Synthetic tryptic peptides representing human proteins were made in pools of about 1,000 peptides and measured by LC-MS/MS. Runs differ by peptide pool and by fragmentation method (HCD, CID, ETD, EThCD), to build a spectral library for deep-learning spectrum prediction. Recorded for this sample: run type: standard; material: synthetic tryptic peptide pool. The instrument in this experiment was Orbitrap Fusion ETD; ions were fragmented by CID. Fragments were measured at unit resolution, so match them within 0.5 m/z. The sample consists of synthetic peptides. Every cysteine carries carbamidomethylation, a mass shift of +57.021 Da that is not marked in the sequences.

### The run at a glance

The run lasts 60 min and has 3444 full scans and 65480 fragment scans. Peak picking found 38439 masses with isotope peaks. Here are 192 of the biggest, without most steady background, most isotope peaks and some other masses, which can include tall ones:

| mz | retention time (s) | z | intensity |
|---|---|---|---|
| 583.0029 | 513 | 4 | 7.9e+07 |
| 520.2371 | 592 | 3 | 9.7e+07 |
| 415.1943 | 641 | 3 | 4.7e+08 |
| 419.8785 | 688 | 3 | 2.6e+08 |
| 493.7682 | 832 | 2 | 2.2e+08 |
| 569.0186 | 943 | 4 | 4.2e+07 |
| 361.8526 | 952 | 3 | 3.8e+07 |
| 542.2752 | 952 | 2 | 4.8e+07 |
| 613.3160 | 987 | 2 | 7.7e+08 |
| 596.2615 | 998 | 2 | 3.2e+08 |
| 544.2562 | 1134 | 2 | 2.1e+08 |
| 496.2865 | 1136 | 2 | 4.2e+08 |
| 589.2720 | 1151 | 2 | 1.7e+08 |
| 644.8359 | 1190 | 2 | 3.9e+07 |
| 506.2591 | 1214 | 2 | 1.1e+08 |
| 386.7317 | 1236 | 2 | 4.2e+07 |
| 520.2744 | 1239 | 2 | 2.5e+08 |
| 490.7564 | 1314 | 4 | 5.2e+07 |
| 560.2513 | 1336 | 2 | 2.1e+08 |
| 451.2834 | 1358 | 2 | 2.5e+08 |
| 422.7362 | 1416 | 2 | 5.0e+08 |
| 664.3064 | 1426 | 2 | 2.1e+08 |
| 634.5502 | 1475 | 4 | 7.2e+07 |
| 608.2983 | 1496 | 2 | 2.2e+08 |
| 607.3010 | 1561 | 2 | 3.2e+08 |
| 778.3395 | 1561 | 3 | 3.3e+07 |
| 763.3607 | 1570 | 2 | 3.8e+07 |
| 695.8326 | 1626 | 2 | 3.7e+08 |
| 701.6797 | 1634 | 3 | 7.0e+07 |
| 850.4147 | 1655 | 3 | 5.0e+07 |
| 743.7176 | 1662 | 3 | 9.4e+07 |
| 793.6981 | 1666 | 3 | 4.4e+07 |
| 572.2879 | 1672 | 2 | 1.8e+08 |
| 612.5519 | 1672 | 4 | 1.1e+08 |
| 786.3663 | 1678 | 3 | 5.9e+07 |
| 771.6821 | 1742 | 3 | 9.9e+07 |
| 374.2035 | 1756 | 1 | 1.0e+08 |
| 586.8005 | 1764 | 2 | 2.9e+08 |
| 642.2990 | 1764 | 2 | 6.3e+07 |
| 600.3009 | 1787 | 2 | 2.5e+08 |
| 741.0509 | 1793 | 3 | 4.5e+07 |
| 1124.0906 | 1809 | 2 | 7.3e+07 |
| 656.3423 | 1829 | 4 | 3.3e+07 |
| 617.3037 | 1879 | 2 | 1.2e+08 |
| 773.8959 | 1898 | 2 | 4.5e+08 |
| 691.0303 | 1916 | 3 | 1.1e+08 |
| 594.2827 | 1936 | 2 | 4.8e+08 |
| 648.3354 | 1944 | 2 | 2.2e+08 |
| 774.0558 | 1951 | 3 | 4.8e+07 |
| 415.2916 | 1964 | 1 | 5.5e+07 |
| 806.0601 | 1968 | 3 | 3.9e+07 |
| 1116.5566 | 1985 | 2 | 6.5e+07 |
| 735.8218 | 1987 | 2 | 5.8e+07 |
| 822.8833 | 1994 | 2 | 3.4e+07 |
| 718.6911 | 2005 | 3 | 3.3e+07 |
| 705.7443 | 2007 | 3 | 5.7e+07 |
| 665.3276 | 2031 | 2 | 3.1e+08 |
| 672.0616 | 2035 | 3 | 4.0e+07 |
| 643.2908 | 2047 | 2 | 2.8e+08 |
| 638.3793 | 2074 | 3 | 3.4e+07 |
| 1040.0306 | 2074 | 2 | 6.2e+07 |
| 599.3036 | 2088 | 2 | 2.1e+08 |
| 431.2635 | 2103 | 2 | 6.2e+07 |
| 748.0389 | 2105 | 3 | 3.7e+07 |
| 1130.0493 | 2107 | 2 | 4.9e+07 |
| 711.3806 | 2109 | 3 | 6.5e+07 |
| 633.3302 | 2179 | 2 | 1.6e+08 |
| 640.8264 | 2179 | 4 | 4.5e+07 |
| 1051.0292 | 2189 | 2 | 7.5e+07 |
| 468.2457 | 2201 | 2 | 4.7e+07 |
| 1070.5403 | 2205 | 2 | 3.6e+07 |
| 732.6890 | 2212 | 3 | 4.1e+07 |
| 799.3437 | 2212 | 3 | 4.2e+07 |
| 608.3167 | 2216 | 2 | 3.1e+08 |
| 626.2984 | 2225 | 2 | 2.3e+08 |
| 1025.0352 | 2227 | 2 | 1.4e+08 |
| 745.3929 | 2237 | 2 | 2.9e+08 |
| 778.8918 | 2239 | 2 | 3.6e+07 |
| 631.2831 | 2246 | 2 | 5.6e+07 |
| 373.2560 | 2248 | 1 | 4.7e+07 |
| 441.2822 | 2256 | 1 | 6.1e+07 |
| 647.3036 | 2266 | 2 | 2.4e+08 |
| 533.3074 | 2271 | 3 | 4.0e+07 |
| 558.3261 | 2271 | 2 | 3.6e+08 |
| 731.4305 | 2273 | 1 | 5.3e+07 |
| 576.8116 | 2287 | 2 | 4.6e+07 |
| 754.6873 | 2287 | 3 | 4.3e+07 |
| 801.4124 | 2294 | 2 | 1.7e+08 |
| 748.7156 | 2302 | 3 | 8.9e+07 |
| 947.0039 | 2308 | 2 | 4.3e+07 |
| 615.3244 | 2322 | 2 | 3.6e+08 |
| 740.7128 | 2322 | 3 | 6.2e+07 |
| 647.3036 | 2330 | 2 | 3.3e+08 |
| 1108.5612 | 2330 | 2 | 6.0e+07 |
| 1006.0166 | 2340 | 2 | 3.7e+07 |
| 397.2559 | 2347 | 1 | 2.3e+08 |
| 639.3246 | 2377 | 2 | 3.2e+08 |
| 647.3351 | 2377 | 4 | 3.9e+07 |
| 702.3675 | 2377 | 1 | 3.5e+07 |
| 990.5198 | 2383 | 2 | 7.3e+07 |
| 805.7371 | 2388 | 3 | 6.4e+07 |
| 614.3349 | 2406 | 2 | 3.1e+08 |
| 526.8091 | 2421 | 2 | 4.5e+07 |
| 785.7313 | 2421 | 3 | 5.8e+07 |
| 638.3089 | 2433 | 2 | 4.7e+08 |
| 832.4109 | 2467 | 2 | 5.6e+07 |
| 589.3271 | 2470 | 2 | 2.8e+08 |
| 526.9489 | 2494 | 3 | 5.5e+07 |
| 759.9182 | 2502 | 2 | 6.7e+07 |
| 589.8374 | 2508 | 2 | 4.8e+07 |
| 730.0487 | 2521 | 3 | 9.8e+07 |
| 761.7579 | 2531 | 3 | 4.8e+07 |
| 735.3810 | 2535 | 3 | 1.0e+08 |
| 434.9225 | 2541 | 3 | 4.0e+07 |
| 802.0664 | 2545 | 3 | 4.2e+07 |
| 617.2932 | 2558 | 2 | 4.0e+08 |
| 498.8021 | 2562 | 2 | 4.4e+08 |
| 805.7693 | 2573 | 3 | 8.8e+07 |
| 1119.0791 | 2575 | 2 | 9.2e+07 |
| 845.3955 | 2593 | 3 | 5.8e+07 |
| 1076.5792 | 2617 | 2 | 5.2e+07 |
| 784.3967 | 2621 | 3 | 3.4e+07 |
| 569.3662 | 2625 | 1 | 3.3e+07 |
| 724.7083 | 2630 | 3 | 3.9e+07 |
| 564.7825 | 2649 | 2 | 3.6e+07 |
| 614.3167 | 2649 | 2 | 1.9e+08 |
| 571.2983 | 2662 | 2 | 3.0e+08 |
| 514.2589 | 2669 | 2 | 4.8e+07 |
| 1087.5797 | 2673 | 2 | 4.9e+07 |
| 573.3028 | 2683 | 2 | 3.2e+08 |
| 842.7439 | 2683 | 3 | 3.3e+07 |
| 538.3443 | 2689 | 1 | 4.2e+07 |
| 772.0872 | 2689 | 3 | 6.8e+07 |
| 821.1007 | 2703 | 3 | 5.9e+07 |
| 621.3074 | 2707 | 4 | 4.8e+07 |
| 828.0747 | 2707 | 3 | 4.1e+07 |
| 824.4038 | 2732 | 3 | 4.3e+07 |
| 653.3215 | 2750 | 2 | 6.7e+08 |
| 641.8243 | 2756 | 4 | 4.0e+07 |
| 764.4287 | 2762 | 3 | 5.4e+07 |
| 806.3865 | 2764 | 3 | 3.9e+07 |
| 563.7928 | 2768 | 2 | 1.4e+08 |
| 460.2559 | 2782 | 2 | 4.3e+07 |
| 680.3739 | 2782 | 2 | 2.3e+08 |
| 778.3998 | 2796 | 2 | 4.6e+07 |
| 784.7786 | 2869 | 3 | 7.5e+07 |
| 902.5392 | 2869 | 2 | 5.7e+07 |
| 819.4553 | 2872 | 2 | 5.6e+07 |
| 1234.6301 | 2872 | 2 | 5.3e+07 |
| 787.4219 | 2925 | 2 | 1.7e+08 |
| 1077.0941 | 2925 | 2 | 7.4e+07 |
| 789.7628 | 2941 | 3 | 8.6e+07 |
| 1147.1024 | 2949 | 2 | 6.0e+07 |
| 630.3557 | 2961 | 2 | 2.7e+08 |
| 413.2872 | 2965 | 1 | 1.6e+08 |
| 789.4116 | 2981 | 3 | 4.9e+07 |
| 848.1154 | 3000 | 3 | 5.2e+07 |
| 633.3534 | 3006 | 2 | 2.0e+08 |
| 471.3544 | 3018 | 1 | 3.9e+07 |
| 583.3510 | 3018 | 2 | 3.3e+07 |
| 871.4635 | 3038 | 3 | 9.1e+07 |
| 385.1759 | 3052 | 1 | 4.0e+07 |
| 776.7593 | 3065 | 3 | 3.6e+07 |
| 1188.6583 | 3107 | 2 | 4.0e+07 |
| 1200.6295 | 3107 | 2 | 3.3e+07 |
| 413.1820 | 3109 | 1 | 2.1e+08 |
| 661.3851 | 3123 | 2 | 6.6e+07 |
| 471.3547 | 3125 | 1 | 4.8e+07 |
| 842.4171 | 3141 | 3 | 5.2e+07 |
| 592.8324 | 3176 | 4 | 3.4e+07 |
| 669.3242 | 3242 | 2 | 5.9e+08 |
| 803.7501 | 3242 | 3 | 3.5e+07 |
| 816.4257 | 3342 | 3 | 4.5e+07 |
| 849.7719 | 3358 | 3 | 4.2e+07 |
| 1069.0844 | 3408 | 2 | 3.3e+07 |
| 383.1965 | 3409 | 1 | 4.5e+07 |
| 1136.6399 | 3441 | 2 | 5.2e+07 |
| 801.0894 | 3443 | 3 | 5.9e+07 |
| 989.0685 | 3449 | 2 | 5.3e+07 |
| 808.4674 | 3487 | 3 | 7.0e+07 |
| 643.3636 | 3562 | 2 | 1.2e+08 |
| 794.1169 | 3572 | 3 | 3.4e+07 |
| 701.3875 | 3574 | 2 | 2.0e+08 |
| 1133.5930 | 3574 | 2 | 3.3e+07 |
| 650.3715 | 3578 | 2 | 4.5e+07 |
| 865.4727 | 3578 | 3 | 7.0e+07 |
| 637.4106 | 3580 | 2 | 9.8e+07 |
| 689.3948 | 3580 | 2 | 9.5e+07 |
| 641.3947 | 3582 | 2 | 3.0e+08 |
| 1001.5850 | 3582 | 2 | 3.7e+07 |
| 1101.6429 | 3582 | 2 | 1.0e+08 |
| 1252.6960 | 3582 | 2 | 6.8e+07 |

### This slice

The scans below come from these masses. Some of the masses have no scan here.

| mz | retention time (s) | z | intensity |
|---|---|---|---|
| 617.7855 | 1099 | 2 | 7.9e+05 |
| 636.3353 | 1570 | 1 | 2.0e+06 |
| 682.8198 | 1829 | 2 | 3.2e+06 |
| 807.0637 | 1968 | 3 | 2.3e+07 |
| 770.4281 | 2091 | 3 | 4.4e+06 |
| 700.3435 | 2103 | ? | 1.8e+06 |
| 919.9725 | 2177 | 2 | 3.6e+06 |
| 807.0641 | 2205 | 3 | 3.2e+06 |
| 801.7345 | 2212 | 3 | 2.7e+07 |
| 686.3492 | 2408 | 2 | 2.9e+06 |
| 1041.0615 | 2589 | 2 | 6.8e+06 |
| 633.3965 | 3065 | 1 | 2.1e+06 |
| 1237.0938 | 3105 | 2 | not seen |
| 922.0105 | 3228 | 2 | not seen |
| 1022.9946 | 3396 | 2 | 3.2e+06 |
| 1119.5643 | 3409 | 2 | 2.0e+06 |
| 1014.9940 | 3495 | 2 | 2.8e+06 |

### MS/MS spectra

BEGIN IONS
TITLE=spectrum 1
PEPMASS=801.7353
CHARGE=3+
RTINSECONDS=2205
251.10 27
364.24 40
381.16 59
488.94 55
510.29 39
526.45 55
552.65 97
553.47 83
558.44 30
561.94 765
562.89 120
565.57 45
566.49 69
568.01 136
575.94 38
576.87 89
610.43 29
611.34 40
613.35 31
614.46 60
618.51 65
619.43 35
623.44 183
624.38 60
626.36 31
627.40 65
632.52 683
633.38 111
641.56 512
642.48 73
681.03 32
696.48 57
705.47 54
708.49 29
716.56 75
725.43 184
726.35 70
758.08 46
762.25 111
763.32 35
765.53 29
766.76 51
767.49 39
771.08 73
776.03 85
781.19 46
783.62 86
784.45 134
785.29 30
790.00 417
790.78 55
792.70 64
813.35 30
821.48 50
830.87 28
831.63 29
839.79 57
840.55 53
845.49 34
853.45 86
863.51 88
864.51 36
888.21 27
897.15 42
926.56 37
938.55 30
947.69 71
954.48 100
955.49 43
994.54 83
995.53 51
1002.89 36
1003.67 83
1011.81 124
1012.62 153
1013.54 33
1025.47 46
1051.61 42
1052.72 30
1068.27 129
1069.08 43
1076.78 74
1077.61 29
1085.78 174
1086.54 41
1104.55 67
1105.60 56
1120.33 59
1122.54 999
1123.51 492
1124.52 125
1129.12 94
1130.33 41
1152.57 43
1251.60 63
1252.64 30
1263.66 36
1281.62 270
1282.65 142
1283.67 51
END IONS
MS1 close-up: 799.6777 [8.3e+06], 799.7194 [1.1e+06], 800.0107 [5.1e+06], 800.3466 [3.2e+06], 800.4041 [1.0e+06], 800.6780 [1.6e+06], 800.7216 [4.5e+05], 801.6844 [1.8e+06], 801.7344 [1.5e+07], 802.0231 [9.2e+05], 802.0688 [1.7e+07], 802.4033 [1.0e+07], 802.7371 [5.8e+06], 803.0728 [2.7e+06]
Marked peaks: 381.16 is y3; 510.29 is y4; 611.34 is y5; 853.45 is y7; 954.48 is y8; 1025.47 is y9; 1122.54 is y10; 561.94 is y10^2+; 1251.60 is y11; 626.36 is y11^2+; 705.47 is y13^2+; 821.48 is y15^2+; 926.56 is y17^2+; 251.10 is b2; 863.51 is b8; 994.54 is b9; 1051.61 is b10; 1152.57 is b11; 576.87 is b11^2+; 1281.62 is b12; 641.56 is b12^2+; 776.03 is b15^2+; 1085.78 is b20^2+; 1129.12 is b21^2+; 1104.55 is y10-H2O; 1068.27 is y20-H2O^2+; 845.49 is b8-H2O; 568.01 is b11-H2O^2+; 1263.66 is b12-H2O; 632.52 is b12-H2O^2+; 725.43 is y6 or b14^2+; 864.51 is b8 13C; 955.49 is y8 13C; 995.53 is b9 13C; 1052.72 is b10 13C; 1123.51 is y10 13C; 1252.64 is y11 13C; 1282.65 is b12 13C
First choice: LHLTSPITMGTEPATQNTEFSK [very high]

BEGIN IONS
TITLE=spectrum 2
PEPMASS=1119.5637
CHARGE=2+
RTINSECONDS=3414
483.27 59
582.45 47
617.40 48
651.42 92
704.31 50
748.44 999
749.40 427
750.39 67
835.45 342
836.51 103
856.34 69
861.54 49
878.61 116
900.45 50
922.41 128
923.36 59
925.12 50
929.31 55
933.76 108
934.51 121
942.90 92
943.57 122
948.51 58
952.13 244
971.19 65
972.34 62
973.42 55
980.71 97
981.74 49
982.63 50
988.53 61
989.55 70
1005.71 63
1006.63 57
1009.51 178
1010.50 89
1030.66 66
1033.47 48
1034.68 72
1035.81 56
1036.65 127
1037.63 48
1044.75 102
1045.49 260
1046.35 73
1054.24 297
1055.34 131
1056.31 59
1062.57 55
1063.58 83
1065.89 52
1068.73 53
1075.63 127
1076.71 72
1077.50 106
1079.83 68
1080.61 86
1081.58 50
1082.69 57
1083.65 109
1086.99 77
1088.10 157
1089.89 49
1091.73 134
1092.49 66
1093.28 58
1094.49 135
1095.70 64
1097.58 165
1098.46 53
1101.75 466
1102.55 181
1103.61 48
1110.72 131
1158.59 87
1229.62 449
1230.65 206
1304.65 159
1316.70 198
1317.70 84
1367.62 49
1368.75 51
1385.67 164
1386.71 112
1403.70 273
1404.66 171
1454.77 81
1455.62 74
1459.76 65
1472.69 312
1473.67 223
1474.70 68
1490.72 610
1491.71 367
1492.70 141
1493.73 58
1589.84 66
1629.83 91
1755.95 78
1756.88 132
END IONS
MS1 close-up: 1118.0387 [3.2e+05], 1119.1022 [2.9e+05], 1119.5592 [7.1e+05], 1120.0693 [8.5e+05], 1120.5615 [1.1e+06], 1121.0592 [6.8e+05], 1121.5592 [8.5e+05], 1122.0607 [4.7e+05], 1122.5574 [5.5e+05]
Marked peaks: 483.27 is y4; 651.42 is y6; 748.44 is y7; 835.45 is y8; 922.41 is y9; 1009.51 is y10; 1080.61 is y11; 1459.76 is y14; 1629.83 is y16; 1045.49 is b9; 1158.59 is b10; 1229.62 is b11; 1316.70 is b12; 1403.70 is b13; 1490.72 is b14; 1755.95 is b17; 878.61 is b17^2+; 952.13 is b18^2+; 980.71 is b19^2+; 1054.24 is b20^2+; 1062.57 is y11-H2O; 1385.67 is b13-H2O; 1472.69 is b14-H2O; 1110.72 is prec-H2O^2+; 749.40 is y7 13C; 836.51 is y8 13C; 923.36 is y9 13C; 1010.50 is y10 13C; 1046.35 is b9 13C; 1081.58 is y11 13C; 1230.65 is b11 13C; 1317.70 is b12 13C; 1404.66 is b13 13C; 1491.71 is b14 13C
First choice: YFAQVGLEHLASSSPPAFGFL [very high]

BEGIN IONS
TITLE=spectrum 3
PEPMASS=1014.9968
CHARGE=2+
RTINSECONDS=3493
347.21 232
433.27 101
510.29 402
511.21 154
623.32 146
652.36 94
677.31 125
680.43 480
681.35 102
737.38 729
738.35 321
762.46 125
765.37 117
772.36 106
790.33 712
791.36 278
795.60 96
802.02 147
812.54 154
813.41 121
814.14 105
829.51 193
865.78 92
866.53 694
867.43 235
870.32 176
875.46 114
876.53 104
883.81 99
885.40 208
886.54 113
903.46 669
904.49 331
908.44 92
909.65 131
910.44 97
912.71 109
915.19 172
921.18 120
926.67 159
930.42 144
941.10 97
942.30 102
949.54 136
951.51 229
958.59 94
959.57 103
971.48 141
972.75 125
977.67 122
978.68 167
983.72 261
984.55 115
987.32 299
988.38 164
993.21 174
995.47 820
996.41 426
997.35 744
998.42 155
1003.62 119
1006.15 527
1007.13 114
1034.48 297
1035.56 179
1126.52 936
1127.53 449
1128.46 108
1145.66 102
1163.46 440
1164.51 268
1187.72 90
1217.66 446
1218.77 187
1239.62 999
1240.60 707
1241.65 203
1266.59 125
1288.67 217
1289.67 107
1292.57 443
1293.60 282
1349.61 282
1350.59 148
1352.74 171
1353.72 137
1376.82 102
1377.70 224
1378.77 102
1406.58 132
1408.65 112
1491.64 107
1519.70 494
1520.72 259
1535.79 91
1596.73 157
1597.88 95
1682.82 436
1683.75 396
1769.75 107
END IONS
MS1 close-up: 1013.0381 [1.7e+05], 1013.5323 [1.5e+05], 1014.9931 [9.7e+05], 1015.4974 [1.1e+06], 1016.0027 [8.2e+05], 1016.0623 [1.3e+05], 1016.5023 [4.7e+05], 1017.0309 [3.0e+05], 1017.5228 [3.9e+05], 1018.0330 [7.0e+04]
Marked peaks: 347.21 is y3; 510.29 is y4; 623.32 is y5; 680.43 is y6; 737.38 is y7; 866.53 is y8; 995.47 is y9; 1126.52 is y10; 1239.62 is y11; 1352.74 is y12; 1596.73 is y14; 433.27 is b4; 677.31 is b6; 790.33 is b7; 903.46 is b8; 1034.48 is b9; 1163.46 is b10; 1292.57 is b11; 1349.61 is b12; 1406.58 is b13; 1519.70 is b14; 1682.82 is b15; 1769.75 is b16; 772.36 is b7-H2O; 885.40 is b8-H2O; 762.46 is a7; 875.46 is a8; 1006.15 is prec-H2O^2+; 511.21 is y4 13C; 681.35 is y6 13C; 738.35 is y7 13C; 791.36 is b7 13C; 867.43 is y8 13C; 886.54 is b8-H2O 13C; 904.49 is b8 13C; 996.41 is y9 13C; 1035.56 is b9 13C; 1127.53 is y10 13C; 1164.51 is b10 13C; 1240.60 is y11 13C; 1293.60 is b11 13C; 1350.59 is b12 13C; 1353.72 is y12 13C; 1520.72 is b14 13C; 1597.88 is y14 13C; 1683.75 is b15 13C
First choice: DFGLDEILMEEGGIYSLK [very high]

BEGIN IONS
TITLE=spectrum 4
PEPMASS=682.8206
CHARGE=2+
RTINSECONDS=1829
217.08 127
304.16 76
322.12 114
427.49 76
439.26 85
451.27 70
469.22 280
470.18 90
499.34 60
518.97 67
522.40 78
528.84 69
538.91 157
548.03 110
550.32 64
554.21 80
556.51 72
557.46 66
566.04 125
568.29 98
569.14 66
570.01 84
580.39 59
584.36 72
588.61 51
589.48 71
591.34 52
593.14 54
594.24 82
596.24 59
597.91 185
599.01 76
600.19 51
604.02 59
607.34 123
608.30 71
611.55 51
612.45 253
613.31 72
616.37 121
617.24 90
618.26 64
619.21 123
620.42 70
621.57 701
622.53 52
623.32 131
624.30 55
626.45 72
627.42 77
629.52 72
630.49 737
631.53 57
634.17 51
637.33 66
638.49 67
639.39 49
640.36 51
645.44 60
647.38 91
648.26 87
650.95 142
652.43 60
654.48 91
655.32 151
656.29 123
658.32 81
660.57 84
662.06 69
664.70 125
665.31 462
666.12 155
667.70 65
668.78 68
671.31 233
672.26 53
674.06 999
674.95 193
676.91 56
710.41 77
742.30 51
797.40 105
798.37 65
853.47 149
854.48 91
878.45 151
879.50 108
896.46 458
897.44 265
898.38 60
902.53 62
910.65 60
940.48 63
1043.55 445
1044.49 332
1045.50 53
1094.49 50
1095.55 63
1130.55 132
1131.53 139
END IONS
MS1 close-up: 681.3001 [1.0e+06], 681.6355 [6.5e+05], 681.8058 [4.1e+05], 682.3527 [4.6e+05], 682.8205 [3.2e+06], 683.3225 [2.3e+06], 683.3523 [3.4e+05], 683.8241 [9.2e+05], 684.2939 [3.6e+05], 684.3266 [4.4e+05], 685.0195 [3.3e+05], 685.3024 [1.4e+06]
Marked peaks: 322.12 is y3; 469.22 is y4; 568.29 is y5; 655.32 is y6; 742.30 is y7; 623.32 is b6; 710.41 is b7; 797.40 is b8; 896.46 is b9; 1043.55 is b10; 1130.55 is b11; 630.49 is b12^2+; 217.08 is y2-H2O; 304.16 is y3-H2O; 451.27 is y4-H2O; 550.32 is y5-H2O; 637.33 is y6-H2O; 878.45 is b9-H2O; 674.06 is prec-H2O^2+; 470.18 is y4 13C; 624.30 is b6 13C; 798.37 is b8 13C; 879.50 is b9-H2O 13C; 897.44 is b9 13C; 1044.49 is b10 13C
First choice: LHVSGESSVFSES [very high]

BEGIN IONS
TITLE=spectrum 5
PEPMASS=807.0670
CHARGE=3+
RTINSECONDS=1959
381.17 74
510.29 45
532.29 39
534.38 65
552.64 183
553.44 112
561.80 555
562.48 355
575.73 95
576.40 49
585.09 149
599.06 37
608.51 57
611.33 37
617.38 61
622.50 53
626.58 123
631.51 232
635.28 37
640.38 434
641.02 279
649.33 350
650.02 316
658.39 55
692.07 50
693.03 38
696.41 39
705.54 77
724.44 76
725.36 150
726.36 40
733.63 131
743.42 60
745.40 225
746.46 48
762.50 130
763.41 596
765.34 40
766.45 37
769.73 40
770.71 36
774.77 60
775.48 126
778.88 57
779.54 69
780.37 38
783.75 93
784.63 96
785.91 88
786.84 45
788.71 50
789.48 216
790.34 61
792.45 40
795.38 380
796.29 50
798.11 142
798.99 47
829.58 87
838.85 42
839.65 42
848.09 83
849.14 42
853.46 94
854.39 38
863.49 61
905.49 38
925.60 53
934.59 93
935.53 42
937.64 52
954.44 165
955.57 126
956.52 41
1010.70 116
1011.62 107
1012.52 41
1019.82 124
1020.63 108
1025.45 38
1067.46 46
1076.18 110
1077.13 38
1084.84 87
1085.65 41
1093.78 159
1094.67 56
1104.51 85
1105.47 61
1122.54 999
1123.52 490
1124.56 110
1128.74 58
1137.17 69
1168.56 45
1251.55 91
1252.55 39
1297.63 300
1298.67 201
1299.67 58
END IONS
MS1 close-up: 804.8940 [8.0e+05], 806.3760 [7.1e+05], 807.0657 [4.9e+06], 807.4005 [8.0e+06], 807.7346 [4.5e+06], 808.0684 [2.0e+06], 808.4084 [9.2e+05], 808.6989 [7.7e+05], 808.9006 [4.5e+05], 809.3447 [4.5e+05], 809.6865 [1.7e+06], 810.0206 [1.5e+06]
Against scan 1, the neutral mass is about 16.00 Da heavier. Recurring here: scan 1's y5, y7, y8, y9, y10, y10^2+, y11 and y11^2+. Shifted by that mass, divided by the ion's charge: scan 1's b10 to 1067.46, b11 to 1168.56, b11^2+ to 585.09, b12 to 1297.63, b15^2+ to 783.75.
Marked peaks: 381.17 is y3; 510.29 is y4; 611.33 is y5; 725.36 is y6; 853.46 is y7; 954.44 is y8; 1025.45 is y9; 1122.54 is y10; 561.80 is y10^2+; 1251.55 is y11; 626.58 is y11^2+; 778.88 is y14^2+; 829.58 is y15^2+; 934.59 is y17^2+; 762.50 is b7; 863.49 is b8; 1067.46 is b10; 1168.56 is b11; 585.09 is b11^2+; 1297.63 is b12; 733.63 is b14^2+; 783.75 is b15^2+; 848.09 is b16^2+; 1093.78 is b20^2+; 1137.17 is b21^2+; 1104.51 is y10-H2O; 1076.18 is y20-H2O^2+; 640.38 is b12-H2O^2+; 649.33 is b6 or b12^2+; 726.36 is y6 13C; 854.39 is y7 13C; 1123.52 is y10 13C; 1252.55 is y11 13C; 1298.67 is b12 13C
First choice: LHLTSPITM[Oxidation]GTEPATQNTEFSK [very high]

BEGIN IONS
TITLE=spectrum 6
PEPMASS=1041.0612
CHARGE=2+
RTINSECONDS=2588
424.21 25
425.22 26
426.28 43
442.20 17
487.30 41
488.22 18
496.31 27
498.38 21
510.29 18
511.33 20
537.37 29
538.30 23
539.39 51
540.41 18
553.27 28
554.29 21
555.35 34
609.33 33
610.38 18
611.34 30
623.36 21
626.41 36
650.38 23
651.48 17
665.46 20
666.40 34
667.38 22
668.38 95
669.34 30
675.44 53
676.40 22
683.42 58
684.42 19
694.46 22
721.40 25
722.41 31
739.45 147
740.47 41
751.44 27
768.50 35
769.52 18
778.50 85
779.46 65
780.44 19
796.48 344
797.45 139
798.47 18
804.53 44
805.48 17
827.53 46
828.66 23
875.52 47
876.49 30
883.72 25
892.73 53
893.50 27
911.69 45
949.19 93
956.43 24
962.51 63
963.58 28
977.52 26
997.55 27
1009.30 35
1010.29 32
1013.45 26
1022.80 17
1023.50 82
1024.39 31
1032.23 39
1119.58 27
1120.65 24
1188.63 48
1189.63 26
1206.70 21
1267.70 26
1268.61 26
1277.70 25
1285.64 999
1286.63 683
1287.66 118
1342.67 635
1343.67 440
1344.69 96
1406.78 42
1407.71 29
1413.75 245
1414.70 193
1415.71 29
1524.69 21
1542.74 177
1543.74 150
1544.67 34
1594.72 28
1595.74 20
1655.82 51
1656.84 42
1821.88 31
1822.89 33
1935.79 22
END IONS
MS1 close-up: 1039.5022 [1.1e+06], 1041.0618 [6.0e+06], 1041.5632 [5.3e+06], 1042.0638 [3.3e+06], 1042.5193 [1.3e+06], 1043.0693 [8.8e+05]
Marked peaks: 487.30 is y4; 675.44 is y6; 804.53 is y7; 962.51 is y9; 1285.64 is y12; 1342.67 is y13; 1413.75 is y14; 1542.74 is y15; 1655.82 is y16; 949.19 is y18^2+; 426.28 is b4; 539.39 is b5; 668.38 is b6; 739.45 is b7; 796.48 is b8; 893.50 is b9; 1119.58 is b11; 1206.70 is b12; 1277.70 is b13; 1406.78 is b14; 1594.72 is b16; 1821.88 is b18; 1267.70 is y12-H2O; 1524.69 is y15-H2O; 650.38 is b6-H2O; 721.40 is b7-H2O; 722.41 is b7-NH3; 778.50 is b8-H2O; 511.33 is a5; 768.50 is a8; 488.22 is y4 13C; 540.41 is b5 13C; 669.34 is b6 13C; 676.40 is y6 13C; 740.47 is b7 13C; 797.45 is b8 13C; 805.48 is y7 13C; 963.58 is y9 13C; 1120.65 is b11 13C; 1286.63 is y12 13C; 1343.67 is y13 13C; 1407.71 is b14 13C; 1414.70 is y14 13C; 1543.74 is y15 13C; 1595.74 is b16 13C; 1656.84 is y16 13C; 1822.89 is b18 13C
First choice: ALLQIEAGPPESAESTNILK [very high]

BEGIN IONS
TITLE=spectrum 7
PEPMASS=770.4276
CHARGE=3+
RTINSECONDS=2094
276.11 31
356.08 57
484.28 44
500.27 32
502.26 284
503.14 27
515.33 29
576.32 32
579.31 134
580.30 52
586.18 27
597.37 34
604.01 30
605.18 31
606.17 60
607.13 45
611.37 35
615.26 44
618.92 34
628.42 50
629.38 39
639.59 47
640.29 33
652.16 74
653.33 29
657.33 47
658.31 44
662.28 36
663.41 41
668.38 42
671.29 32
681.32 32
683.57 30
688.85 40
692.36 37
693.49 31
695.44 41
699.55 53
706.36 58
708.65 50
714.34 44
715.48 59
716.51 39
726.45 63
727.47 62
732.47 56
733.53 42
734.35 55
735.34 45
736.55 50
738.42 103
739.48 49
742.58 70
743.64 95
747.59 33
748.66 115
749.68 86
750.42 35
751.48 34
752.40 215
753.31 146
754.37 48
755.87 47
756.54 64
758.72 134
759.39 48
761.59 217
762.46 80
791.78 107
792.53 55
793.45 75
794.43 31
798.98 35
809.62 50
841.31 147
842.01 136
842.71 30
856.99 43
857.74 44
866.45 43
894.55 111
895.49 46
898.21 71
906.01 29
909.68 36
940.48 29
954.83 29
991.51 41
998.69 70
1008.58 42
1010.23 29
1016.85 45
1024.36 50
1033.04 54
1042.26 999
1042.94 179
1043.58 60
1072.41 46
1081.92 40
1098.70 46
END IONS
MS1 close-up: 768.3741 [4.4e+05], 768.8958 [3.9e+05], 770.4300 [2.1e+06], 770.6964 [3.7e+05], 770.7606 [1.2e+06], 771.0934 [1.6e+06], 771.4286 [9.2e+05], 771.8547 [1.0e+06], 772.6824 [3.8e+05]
Marked peaks: 579.31 is y5; 692.36 is y6; 793.45 is y7; 894.55 is y8; 748.66 is y14^2+; 791.78 is y15^2+; 841.31 is y16^2+; 1042.26 is y20^2+; 515.33 is b5; 628.42 is b6; 758.72 is b15^2+; 580.30 is y5 13C; 794.43 is y7 13C; 895.49 is y8 13C
First choice: IISSNIVSGTTTKITTIPM[Oxidation]TSK [very high]

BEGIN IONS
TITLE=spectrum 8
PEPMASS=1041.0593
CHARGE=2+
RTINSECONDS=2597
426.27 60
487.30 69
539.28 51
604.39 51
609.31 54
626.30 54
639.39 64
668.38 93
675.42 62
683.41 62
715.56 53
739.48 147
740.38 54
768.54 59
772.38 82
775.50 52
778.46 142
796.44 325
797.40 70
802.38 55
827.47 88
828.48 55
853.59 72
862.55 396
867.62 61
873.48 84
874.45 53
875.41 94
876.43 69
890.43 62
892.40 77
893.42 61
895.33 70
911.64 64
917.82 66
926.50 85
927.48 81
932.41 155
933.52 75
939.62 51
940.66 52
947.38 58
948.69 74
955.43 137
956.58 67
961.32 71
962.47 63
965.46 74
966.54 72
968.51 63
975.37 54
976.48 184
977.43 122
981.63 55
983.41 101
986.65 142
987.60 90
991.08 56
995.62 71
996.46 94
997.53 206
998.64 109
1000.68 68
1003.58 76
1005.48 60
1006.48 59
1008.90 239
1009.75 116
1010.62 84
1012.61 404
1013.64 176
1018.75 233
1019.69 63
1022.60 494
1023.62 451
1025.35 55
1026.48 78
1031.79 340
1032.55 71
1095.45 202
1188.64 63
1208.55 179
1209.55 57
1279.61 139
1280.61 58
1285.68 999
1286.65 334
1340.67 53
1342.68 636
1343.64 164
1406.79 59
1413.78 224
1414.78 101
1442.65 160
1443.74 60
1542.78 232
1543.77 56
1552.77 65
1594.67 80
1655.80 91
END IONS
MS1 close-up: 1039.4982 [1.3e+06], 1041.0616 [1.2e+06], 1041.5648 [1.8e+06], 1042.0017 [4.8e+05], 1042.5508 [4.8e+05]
The same precursor as scan 6 and at about the same time. Shared peaks include that scan's b16, y4, y6, y12, y13, y14, y15 and y16.
Marked peaks: 487.30 is y4; 675.42 is y6; 875.41 is y8; 1285.68 is y12; 1342.68 is y13; 1413.78 is y14; 1542.78 is y15; 772.38 is y15^2+; 1655.80 is y16; 426.27 is b4; 539.28 is b5; 668.38 is b6; 739.48 is b7; 796.44 is b8; 1406.79 is b14; 1594.67 is b16; 778.46 is b8-H2O; 768.54 is a8; 1031.79 is prec-H2O^2+; 740.38 is b7 13C; 797.40 is b8 13C; 1286.65 is y12 13C; 1343.64 is y13 13C; 1414.78 is y14 13C; 1543.77 is y15 13C
First choice: ALLQIEAGPPESAESTNILK [very high]

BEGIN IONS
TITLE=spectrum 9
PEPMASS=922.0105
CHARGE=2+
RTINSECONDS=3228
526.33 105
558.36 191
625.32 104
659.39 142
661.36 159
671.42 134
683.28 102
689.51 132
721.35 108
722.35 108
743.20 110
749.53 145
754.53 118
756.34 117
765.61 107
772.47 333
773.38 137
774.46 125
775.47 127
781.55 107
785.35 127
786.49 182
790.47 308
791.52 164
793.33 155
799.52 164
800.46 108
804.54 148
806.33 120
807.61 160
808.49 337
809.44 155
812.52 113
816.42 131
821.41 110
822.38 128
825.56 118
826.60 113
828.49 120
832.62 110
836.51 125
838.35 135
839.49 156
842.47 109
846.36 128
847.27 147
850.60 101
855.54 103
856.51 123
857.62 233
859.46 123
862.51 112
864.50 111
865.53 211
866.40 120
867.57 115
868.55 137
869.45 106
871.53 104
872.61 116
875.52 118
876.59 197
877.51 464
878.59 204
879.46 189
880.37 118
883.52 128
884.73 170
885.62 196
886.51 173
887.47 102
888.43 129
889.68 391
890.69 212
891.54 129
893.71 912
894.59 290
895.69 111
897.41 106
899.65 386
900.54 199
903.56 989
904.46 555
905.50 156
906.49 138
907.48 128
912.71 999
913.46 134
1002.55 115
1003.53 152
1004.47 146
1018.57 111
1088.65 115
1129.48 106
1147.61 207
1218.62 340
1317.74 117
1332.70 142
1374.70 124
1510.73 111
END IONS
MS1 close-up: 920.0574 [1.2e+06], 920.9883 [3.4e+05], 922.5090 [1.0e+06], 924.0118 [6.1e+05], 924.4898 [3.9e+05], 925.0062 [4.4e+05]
Marked peaks: 661.36 is y6; 889.68 is y8; 1018.57 is y9; 1147.61 is y10; 1218.62 is y11; 1317.74 is y12; 526.33 is b5; 625.32 is b6; 825.56 is b8; 1510.73 is b14; 912.71 is prec-H2O^2+; 890.69 is y8 13C
First choice: EIIGLVAEEDLQSLSVK [very high]

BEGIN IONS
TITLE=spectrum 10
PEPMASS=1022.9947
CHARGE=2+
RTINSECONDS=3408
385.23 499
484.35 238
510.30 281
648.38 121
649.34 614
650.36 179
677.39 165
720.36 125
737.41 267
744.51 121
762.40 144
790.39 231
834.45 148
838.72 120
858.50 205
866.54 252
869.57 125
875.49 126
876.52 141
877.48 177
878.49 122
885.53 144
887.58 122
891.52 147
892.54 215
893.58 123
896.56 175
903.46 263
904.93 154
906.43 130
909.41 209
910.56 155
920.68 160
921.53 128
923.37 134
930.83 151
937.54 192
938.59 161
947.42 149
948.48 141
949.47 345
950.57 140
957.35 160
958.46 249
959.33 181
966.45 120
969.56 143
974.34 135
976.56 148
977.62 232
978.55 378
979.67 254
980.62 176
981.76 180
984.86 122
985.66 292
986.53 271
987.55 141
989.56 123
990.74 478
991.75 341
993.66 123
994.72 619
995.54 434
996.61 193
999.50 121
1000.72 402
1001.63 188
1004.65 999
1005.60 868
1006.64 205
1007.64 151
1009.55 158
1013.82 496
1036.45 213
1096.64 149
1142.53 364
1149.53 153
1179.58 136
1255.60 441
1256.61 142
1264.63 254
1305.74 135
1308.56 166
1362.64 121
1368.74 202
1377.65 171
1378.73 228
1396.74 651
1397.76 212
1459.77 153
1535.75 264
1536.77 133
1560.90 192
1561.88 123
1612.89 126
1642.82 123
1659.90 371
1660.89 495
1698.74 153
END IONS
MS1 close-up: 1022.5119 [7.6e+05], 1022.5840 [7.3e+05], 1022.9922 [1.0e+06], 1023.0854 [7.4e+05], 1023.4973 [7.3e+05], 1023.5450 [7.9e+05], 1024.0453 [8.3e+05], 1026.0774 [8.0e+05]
Relative to scan 3, this peptide measures about 16.00 Da heavier. The peaks in common include that scan's b6, b7, b8, y4, y7, y8 and y9. Shifted by that mass: that scan's b10 to 1179.58, b11 to 1308.56, b14 to 1535.75, b15 to 1698.74, y10 to 1142.53.
Marked peaks: 510.30 is y4; 737.41 is y7; 866.54 is y8; 995.54 is y9; 1142.53 is y10; 1255.60 is y11; 1368.74 is y12; 1612.89 is y14; 677.39 is b6; 790.39 is b7; 903.46 is b8; 1179.58 is b10; 1308.56 is b11; 1535.75 is b14; 1698.74 is b15; 720.36 is y7-NH3; 885.53 is b8-H2O; 649.34 is a6; 762.40 is a7; 875.49 is a8; 1013.82 is prec-H2O^2+; 996.61 is y9 13C; 1256.61 is y11 13C; 1536.77 is b14 13C
First choice: DFGLDEILM[Oxidation]EEGGIYSLK [very high]

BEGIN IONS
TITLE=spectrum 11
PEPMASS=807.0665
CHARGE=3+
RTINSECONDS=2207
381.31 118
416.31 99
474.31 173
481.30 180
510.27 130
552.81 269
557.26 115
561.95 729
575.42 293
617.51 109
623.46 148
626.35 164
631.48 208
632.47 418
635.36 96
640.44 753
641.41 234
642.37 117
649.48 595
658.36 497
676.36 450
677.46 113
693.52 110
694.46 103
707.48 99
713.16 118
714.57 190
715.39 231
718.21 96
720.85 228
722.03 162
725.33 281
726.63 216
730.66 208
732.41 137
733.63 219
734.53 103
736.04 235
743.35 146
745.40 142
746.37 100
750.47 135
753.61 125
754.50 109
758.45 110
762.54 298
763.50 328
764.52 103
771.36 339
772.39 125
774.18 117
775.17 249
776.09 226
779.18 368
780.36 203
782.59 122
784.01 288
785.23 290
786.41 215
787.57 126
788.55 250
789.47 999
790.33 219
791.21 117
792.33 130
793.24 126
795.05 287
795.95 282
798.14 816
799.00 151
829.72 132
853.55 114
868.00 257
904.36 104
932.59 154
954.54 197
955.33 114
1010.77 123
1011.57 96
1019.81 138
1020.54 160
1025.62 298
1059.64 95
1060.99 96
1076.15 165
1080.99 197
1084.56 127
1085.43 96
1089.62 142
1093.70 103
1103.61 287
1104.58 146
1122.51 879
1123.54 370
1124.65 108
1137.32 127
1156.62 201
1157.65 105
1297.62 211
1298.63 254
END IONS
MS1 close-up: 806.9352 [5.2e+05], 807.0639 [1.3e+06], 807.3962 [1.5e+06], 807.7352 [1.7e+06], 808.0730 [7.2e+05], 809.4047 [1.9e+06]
Same precursor as scan 5, but 4 min later. The peaks in common include that scan's y7, y8, y9, y10, y10^2+, y11^2+, y14^2+ and y15^2+.
Marked peaks: 381.31 is y3; 510.27 is y4; 725.33 is y6; 853.55 is y7; 954.54 is y8; 1025.62 is y9; 1122.51 is y10; 561.95 is y10^2+; 626.35 is y11^2+; 779.18 is y14^2+; 829.72 is y15^2+; 762.54 is b7; 1010.77 is b9; 1297.62 is b12; 733.63 is b14^2+; 784.01 is b15^2+; 1093.70 is b20^2+; 1137.32 is b21^2+; 631.48 is b6-H2O; 640.44 is b12-H2O^2+; 649.48 is b6 or b12^2+; 1011.57 is b9 13C; 1123.54 is y10 13C
First choice: LHLTSPITM[Oxidation]GTEPATQNTEFSK [very high]

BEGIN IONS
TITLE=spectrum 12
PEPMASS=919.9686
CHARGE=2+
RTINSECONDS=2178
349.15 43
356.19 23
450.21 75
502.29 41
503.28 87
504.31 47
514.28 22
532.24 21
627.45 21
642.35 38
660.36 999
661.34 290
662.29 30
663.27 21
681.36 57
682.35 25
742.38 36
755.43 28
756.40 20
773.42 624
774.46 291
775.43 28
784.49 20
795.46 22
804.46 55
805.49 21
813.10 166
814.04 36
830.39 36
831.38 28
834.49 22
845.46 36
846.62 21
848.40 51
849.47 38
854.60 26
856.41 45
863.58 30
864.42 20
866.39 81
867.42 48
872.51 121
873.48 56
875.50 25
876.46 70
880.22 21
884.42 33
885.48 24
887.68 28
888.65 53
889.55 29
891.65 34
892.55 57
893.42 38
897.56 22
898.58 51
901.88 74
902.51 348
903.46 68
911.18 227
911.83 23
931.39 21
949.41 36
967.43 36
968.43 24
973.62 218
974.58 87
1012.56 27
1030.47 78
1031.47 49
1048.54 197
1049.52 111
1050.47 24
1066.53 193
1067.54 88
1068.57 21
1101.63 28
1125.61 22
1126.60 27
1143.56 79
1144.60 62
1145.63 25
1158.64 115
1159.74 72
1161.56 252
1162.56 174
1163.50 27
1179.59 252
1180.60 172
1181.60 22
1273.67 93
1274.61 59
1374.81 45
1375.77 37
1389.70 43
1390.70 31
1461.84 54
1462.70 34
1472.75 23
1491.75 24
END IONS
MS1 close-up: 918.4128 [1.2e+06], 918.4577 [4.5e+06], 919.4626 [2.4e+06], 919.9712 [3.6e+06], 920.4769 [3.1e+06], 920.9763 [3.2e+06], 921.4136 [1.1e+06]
Marked peaks: 349.15 is y3; 450.21 is y4; 660.36 is y6; 773.42 is y7; 872.51 is y8; 973.62 is y9; 1101.63 is y10; 1158.64 is y11; 1273.67 is y12; 1374.81 is y13; 1461.84 is y14; 813.10 is y15^2+; 681.36 is b6; 866.39 is b8; 967.43 is b9; 1066.53 is b10; 1179.59 is b11; 1389.70 is b13; 642.35 is y6-H2O; 755.43 is y7-H2O; 848.40 is b8-H2O; 949.41 is b9-H2O; 1048.54 is b10-H2O; 1161.56 is b11-H2O; 1472.75 is b14-H2O; 911.18 is prec-H2O^2+; 661.34 is y6 13C; 682.35 is b6 13C; 774.46 is y7 13C; 867.42 is b8 13C; 873.48 is y8 13C; 968.43 is b9 13C; 974.58 is y9 13C; 1067.54 is b10 13C; 1159.74 is y11 13C; 1180.60 is b11 13C; 1274.61 is y12 13C; 1375.77 is y13 13C; 1390.70 is b13 13C; 1462.70 is y14 13C
First choice: ITYSTDGQTVLPLTSDK [high]

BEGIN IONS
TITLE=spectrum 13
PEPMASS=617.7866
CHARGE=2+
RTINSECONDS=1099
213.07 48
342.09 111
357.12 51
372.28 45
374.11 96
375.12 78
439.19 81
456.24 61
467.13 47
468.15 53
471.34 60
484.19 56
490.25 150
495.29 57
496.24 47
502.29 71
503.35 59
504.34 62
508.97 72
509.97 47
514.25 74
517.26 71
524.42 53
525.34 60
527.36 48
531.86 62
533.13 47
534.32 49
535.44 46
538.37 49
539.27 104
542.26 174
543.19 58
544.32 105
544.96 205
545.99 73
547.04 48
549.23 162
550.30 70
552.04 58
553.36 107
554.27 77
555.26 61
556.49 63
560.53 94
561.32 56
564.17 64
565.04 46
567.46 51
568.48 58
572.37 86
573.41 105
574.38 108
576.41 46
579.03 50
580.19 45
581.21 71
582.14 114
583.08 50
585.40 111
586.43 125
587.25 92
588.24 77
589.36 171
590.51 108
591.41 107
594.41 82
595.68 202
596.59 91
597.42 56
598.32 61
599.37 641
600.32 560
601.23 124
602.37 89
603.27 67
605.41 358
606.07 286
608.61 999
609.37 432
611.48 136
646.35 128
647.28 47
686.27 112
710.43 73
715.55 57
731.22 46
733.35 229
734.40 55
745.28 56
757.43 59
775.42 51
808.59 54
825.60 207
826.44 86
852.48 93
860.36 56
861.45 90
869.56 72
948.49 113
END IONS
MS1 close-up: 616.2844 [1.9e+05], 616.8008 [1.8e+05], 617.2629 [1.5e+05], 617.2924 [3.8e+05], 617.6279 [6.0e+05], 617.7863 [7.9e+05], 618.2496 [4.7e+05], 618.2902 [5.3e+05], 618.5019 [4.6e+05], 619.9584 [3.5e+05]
Marked peaks: 490.25 is y4; 589.36 is y5; 646.35 is y6; 733.35 is y7; 861.45 is y8; 948.49 is y9; 374.11 is b4; 502.29 is b5; 745.28 is b8; 860.36 is b9; 357.12 is b4-NH3; 484.19 is b5-H2O; 608.61 is prec-H2O^2+; 647.28 is y6 13C; 734.40 is y7 13C
First choice: NGDSQSGVDSLR [very high]

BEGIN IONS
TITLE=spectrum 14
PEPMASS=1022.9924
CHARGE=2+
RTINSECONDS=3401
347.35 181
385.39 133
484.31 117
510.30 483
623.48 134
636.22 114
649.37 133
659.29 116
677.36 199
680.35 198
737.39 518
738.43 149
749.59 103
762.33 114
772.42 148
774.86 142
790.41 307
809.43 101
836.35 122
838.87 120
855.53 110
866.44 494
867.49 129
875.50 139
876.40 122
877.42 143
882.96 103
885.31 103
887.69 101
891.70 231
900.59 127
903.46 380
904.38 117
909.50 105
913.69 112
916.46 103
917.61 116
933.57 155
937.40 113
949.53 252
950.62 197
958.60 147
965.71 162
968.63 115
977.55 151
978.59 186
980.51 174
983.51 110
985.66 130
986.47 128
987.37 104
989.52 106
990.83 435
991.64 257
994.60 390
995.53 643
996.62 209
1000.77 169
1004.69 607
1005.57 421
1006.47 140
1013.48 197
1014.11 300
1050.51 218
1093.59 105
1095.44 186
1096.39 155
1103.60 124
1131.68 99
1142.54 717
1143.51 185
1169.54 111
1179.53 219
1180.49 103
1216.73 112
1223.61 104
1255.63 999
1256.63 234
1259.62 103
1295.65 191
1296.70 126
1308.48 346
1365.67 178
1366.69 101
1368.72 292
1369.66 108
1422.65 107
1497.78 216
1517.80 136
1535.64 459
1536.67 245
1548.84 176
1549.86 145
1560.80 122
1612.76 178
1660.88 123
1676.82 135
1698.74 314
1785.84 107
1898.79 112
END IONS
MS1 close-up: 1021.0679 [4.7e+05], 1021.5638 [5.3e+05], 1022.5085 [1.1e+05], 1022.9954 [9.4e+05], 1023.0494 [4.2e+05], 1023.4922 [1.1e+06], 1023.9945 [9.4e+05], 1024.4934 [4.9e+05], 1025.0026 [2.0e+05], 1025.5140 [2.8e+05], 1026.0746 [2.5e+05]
The same precursor as scan 10 and at about the same time. The peaks in common include that scan's y4, y7, y8, y9, y10, y11, y12 and y14.
Marked peaks: 347.35 is y3; 510.30 is y4; 623.48 is y5; 680.35 is y6; 737.39 is y7; 866.44 is y8; 995.53 is y9; 1142.54 is y10; 1255.63 is y11; 1368.72 is y12; 1497.78 is y13; 749.59 is y13^2+; 1612.76 is y14; 965.71 is y17^2+; 677.36 is b6; 790.41 is b7; 903.46 is b8; 1050.51 is b9; 1179.53 is b10; 1308.48 is b11; 1365.67 is b12; 1422.65 is b13; 1535.64 is b14; 1698.74 is b15; 1785.84 is b16; 1898.79 is b17; 977.55 is y9-H2O; 659.29 is b6-H2O; 772.42 is b7-H2O; 649.37 is a6; 762.33 is a7; 875.50 is a8; 1014.11 is prec-H2O^2+; 738.43 is y7 13C; 867.49 is y8 13C; 904.38 is b8 13C; 996.62 is y9 13C; 1143.51 is y10 13C; 1180.49 is b10 13C; 1256.63 is y11 13C; 1366.69 is b12 13C; 1369.66 is y12 13C; 1536.67 is b14 13C
First choice: DFGLDEILM[Oxidation]EEGGIYSLK [very high]

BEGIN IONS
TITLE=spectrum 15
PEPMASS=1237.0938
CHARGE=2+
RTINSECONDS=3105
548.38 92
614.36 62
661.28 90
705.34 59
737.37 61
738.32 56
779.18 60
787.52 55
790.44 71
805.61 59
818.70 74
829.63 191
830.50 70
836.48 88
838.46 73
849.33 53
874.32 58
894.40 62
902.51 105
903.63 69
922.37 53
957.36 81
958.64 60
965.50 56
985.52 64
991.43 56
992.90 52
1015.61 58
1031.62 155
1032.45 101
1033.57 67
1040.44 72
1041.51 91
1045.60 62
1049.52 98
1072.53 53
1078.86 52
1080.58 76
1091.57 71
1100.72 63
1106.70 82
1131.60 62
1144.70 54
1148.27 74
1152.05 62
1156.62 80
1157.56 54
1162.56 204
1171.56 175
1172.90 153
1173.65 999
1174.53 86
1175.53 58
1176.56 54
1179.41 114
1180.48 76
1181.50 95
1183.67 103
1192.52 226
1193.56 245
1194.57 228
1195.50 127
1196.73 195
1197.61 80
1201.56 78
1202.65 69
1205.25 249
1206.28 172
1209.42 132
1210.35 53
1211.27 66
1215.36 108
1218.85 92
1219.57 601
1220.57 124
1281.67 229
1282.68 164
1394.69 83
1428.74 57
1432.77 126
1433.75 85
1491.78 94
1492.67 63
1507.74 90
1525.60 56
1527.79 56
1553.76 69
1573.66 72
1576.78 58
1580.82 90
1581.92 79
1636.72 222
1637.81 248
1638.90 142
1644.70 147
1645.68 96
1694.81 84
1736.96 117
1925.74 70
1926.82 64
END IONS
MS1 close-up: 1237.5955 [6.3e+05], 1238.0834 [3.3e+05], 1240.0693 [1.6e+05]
Marked peaks: 548.38 is y6; 661.28 is y7; 902.51 is y9; 1031.62 is y10; 1281.67 is y12; 1394.69 is y13; 1580.82 is y14; 1192.52 is b11; 1925.74 is b17; 1553.76 is b14-H2O; 903.63 is y9 13C; 1032.45 is y10 13C; 1282.68 is y12 13C; 1581.92 is y14 13C; 1926.82 is b17 13C
First choice: VDADSGYNAWLSYELQLGTGSAR [high]

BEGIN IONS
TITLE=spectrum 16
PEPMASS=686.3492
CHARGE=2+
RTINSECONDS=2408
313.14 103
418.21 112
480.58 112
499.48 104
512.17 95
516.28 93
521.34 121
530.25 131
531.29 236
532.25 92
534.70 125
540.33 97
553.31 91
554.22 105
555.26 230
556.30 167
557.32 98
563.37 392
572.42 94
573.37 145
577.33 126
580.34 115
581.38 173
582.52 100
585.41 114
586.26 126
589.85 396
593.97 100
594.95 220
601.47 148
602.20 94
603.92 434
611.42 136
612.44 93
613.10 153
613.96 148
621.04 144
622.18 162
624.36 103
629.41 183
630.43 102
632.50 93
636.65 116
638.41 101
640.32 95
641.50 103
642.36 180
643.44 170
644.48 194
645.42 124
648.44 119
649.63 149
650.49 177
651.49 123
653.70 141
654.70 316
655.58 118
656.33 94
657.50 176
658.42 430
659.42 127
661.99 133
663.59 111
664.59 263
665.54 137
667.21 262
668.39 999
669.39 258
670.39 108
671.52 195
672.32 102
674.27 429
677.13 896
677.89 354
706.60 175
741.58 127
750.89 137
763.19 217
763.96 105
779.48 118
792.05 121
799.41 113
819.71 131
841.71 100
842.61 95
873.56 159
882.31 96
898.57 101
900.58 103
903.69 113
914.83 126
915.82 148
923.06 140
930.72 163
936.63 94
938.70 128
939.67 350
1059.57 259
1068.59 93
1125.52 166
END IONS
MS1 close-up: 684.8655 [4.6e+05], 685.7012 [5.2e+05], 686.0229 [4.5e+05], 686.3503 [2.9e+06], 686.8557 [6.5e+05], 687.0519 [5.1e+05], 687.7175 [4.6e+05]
Marked peaks: 313.14 is y2; 799.41 is y6; 900.58 is y7; 1068.59 is y9; 1125.52 is y10; 563.37 is y10^2+; 573.37 is b6; 674.27 is b7; 1059.57 is b10; 603.92 is b11^2+; 555.26 is b6-H2O; 656.33 is b7-H2O; 677.13 is prec-H2O^2+
First choice: VFGPATTQKEFF [very high]

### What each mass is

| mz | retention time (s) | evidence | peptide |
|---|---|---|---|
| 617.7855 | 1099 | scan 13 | NGDSQSGVDSLR |
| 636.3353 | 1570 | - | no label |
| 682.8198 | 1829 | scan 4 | LHVSGESSVFSES |
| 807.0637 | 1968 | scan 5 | LHLTSPITM[Oxidation]GTEPATQNTEFSK |
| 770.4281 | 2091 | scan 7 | IISSNIVSGTTTKITTIPM[Oxidation]TSK |
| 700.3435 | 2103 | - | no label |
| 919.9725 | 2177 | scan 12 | ITYSTDGQTVLPLTSDK |
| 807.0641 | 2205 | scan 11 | LHLTSPITM[Oxidation]GTEPATQNTEFSK |
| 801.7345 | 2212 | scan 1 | LHLTSPITMGTEPATQNTEFSK |
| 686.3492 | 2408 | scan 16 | VFGPATTQKEFF |
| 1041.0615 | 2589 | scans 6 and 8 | ALLQIEAGPPESAESTNILK |
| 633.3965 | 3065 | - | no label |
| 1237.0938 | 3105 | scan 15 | VDADSGYNAWLSYELQLGTGSAR |
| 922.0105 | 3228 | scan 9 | EIIGLVAEEDLQSLSVK |
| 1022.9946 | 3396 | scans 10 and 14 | DFGLDEILM[Oxidation]EEGGIYSLK |
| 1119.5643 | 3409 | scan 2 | YFAQVGLEHLASSSPPAFGFL |
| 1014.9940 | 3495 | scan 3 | DFGLDEILMEEGGIYSLK |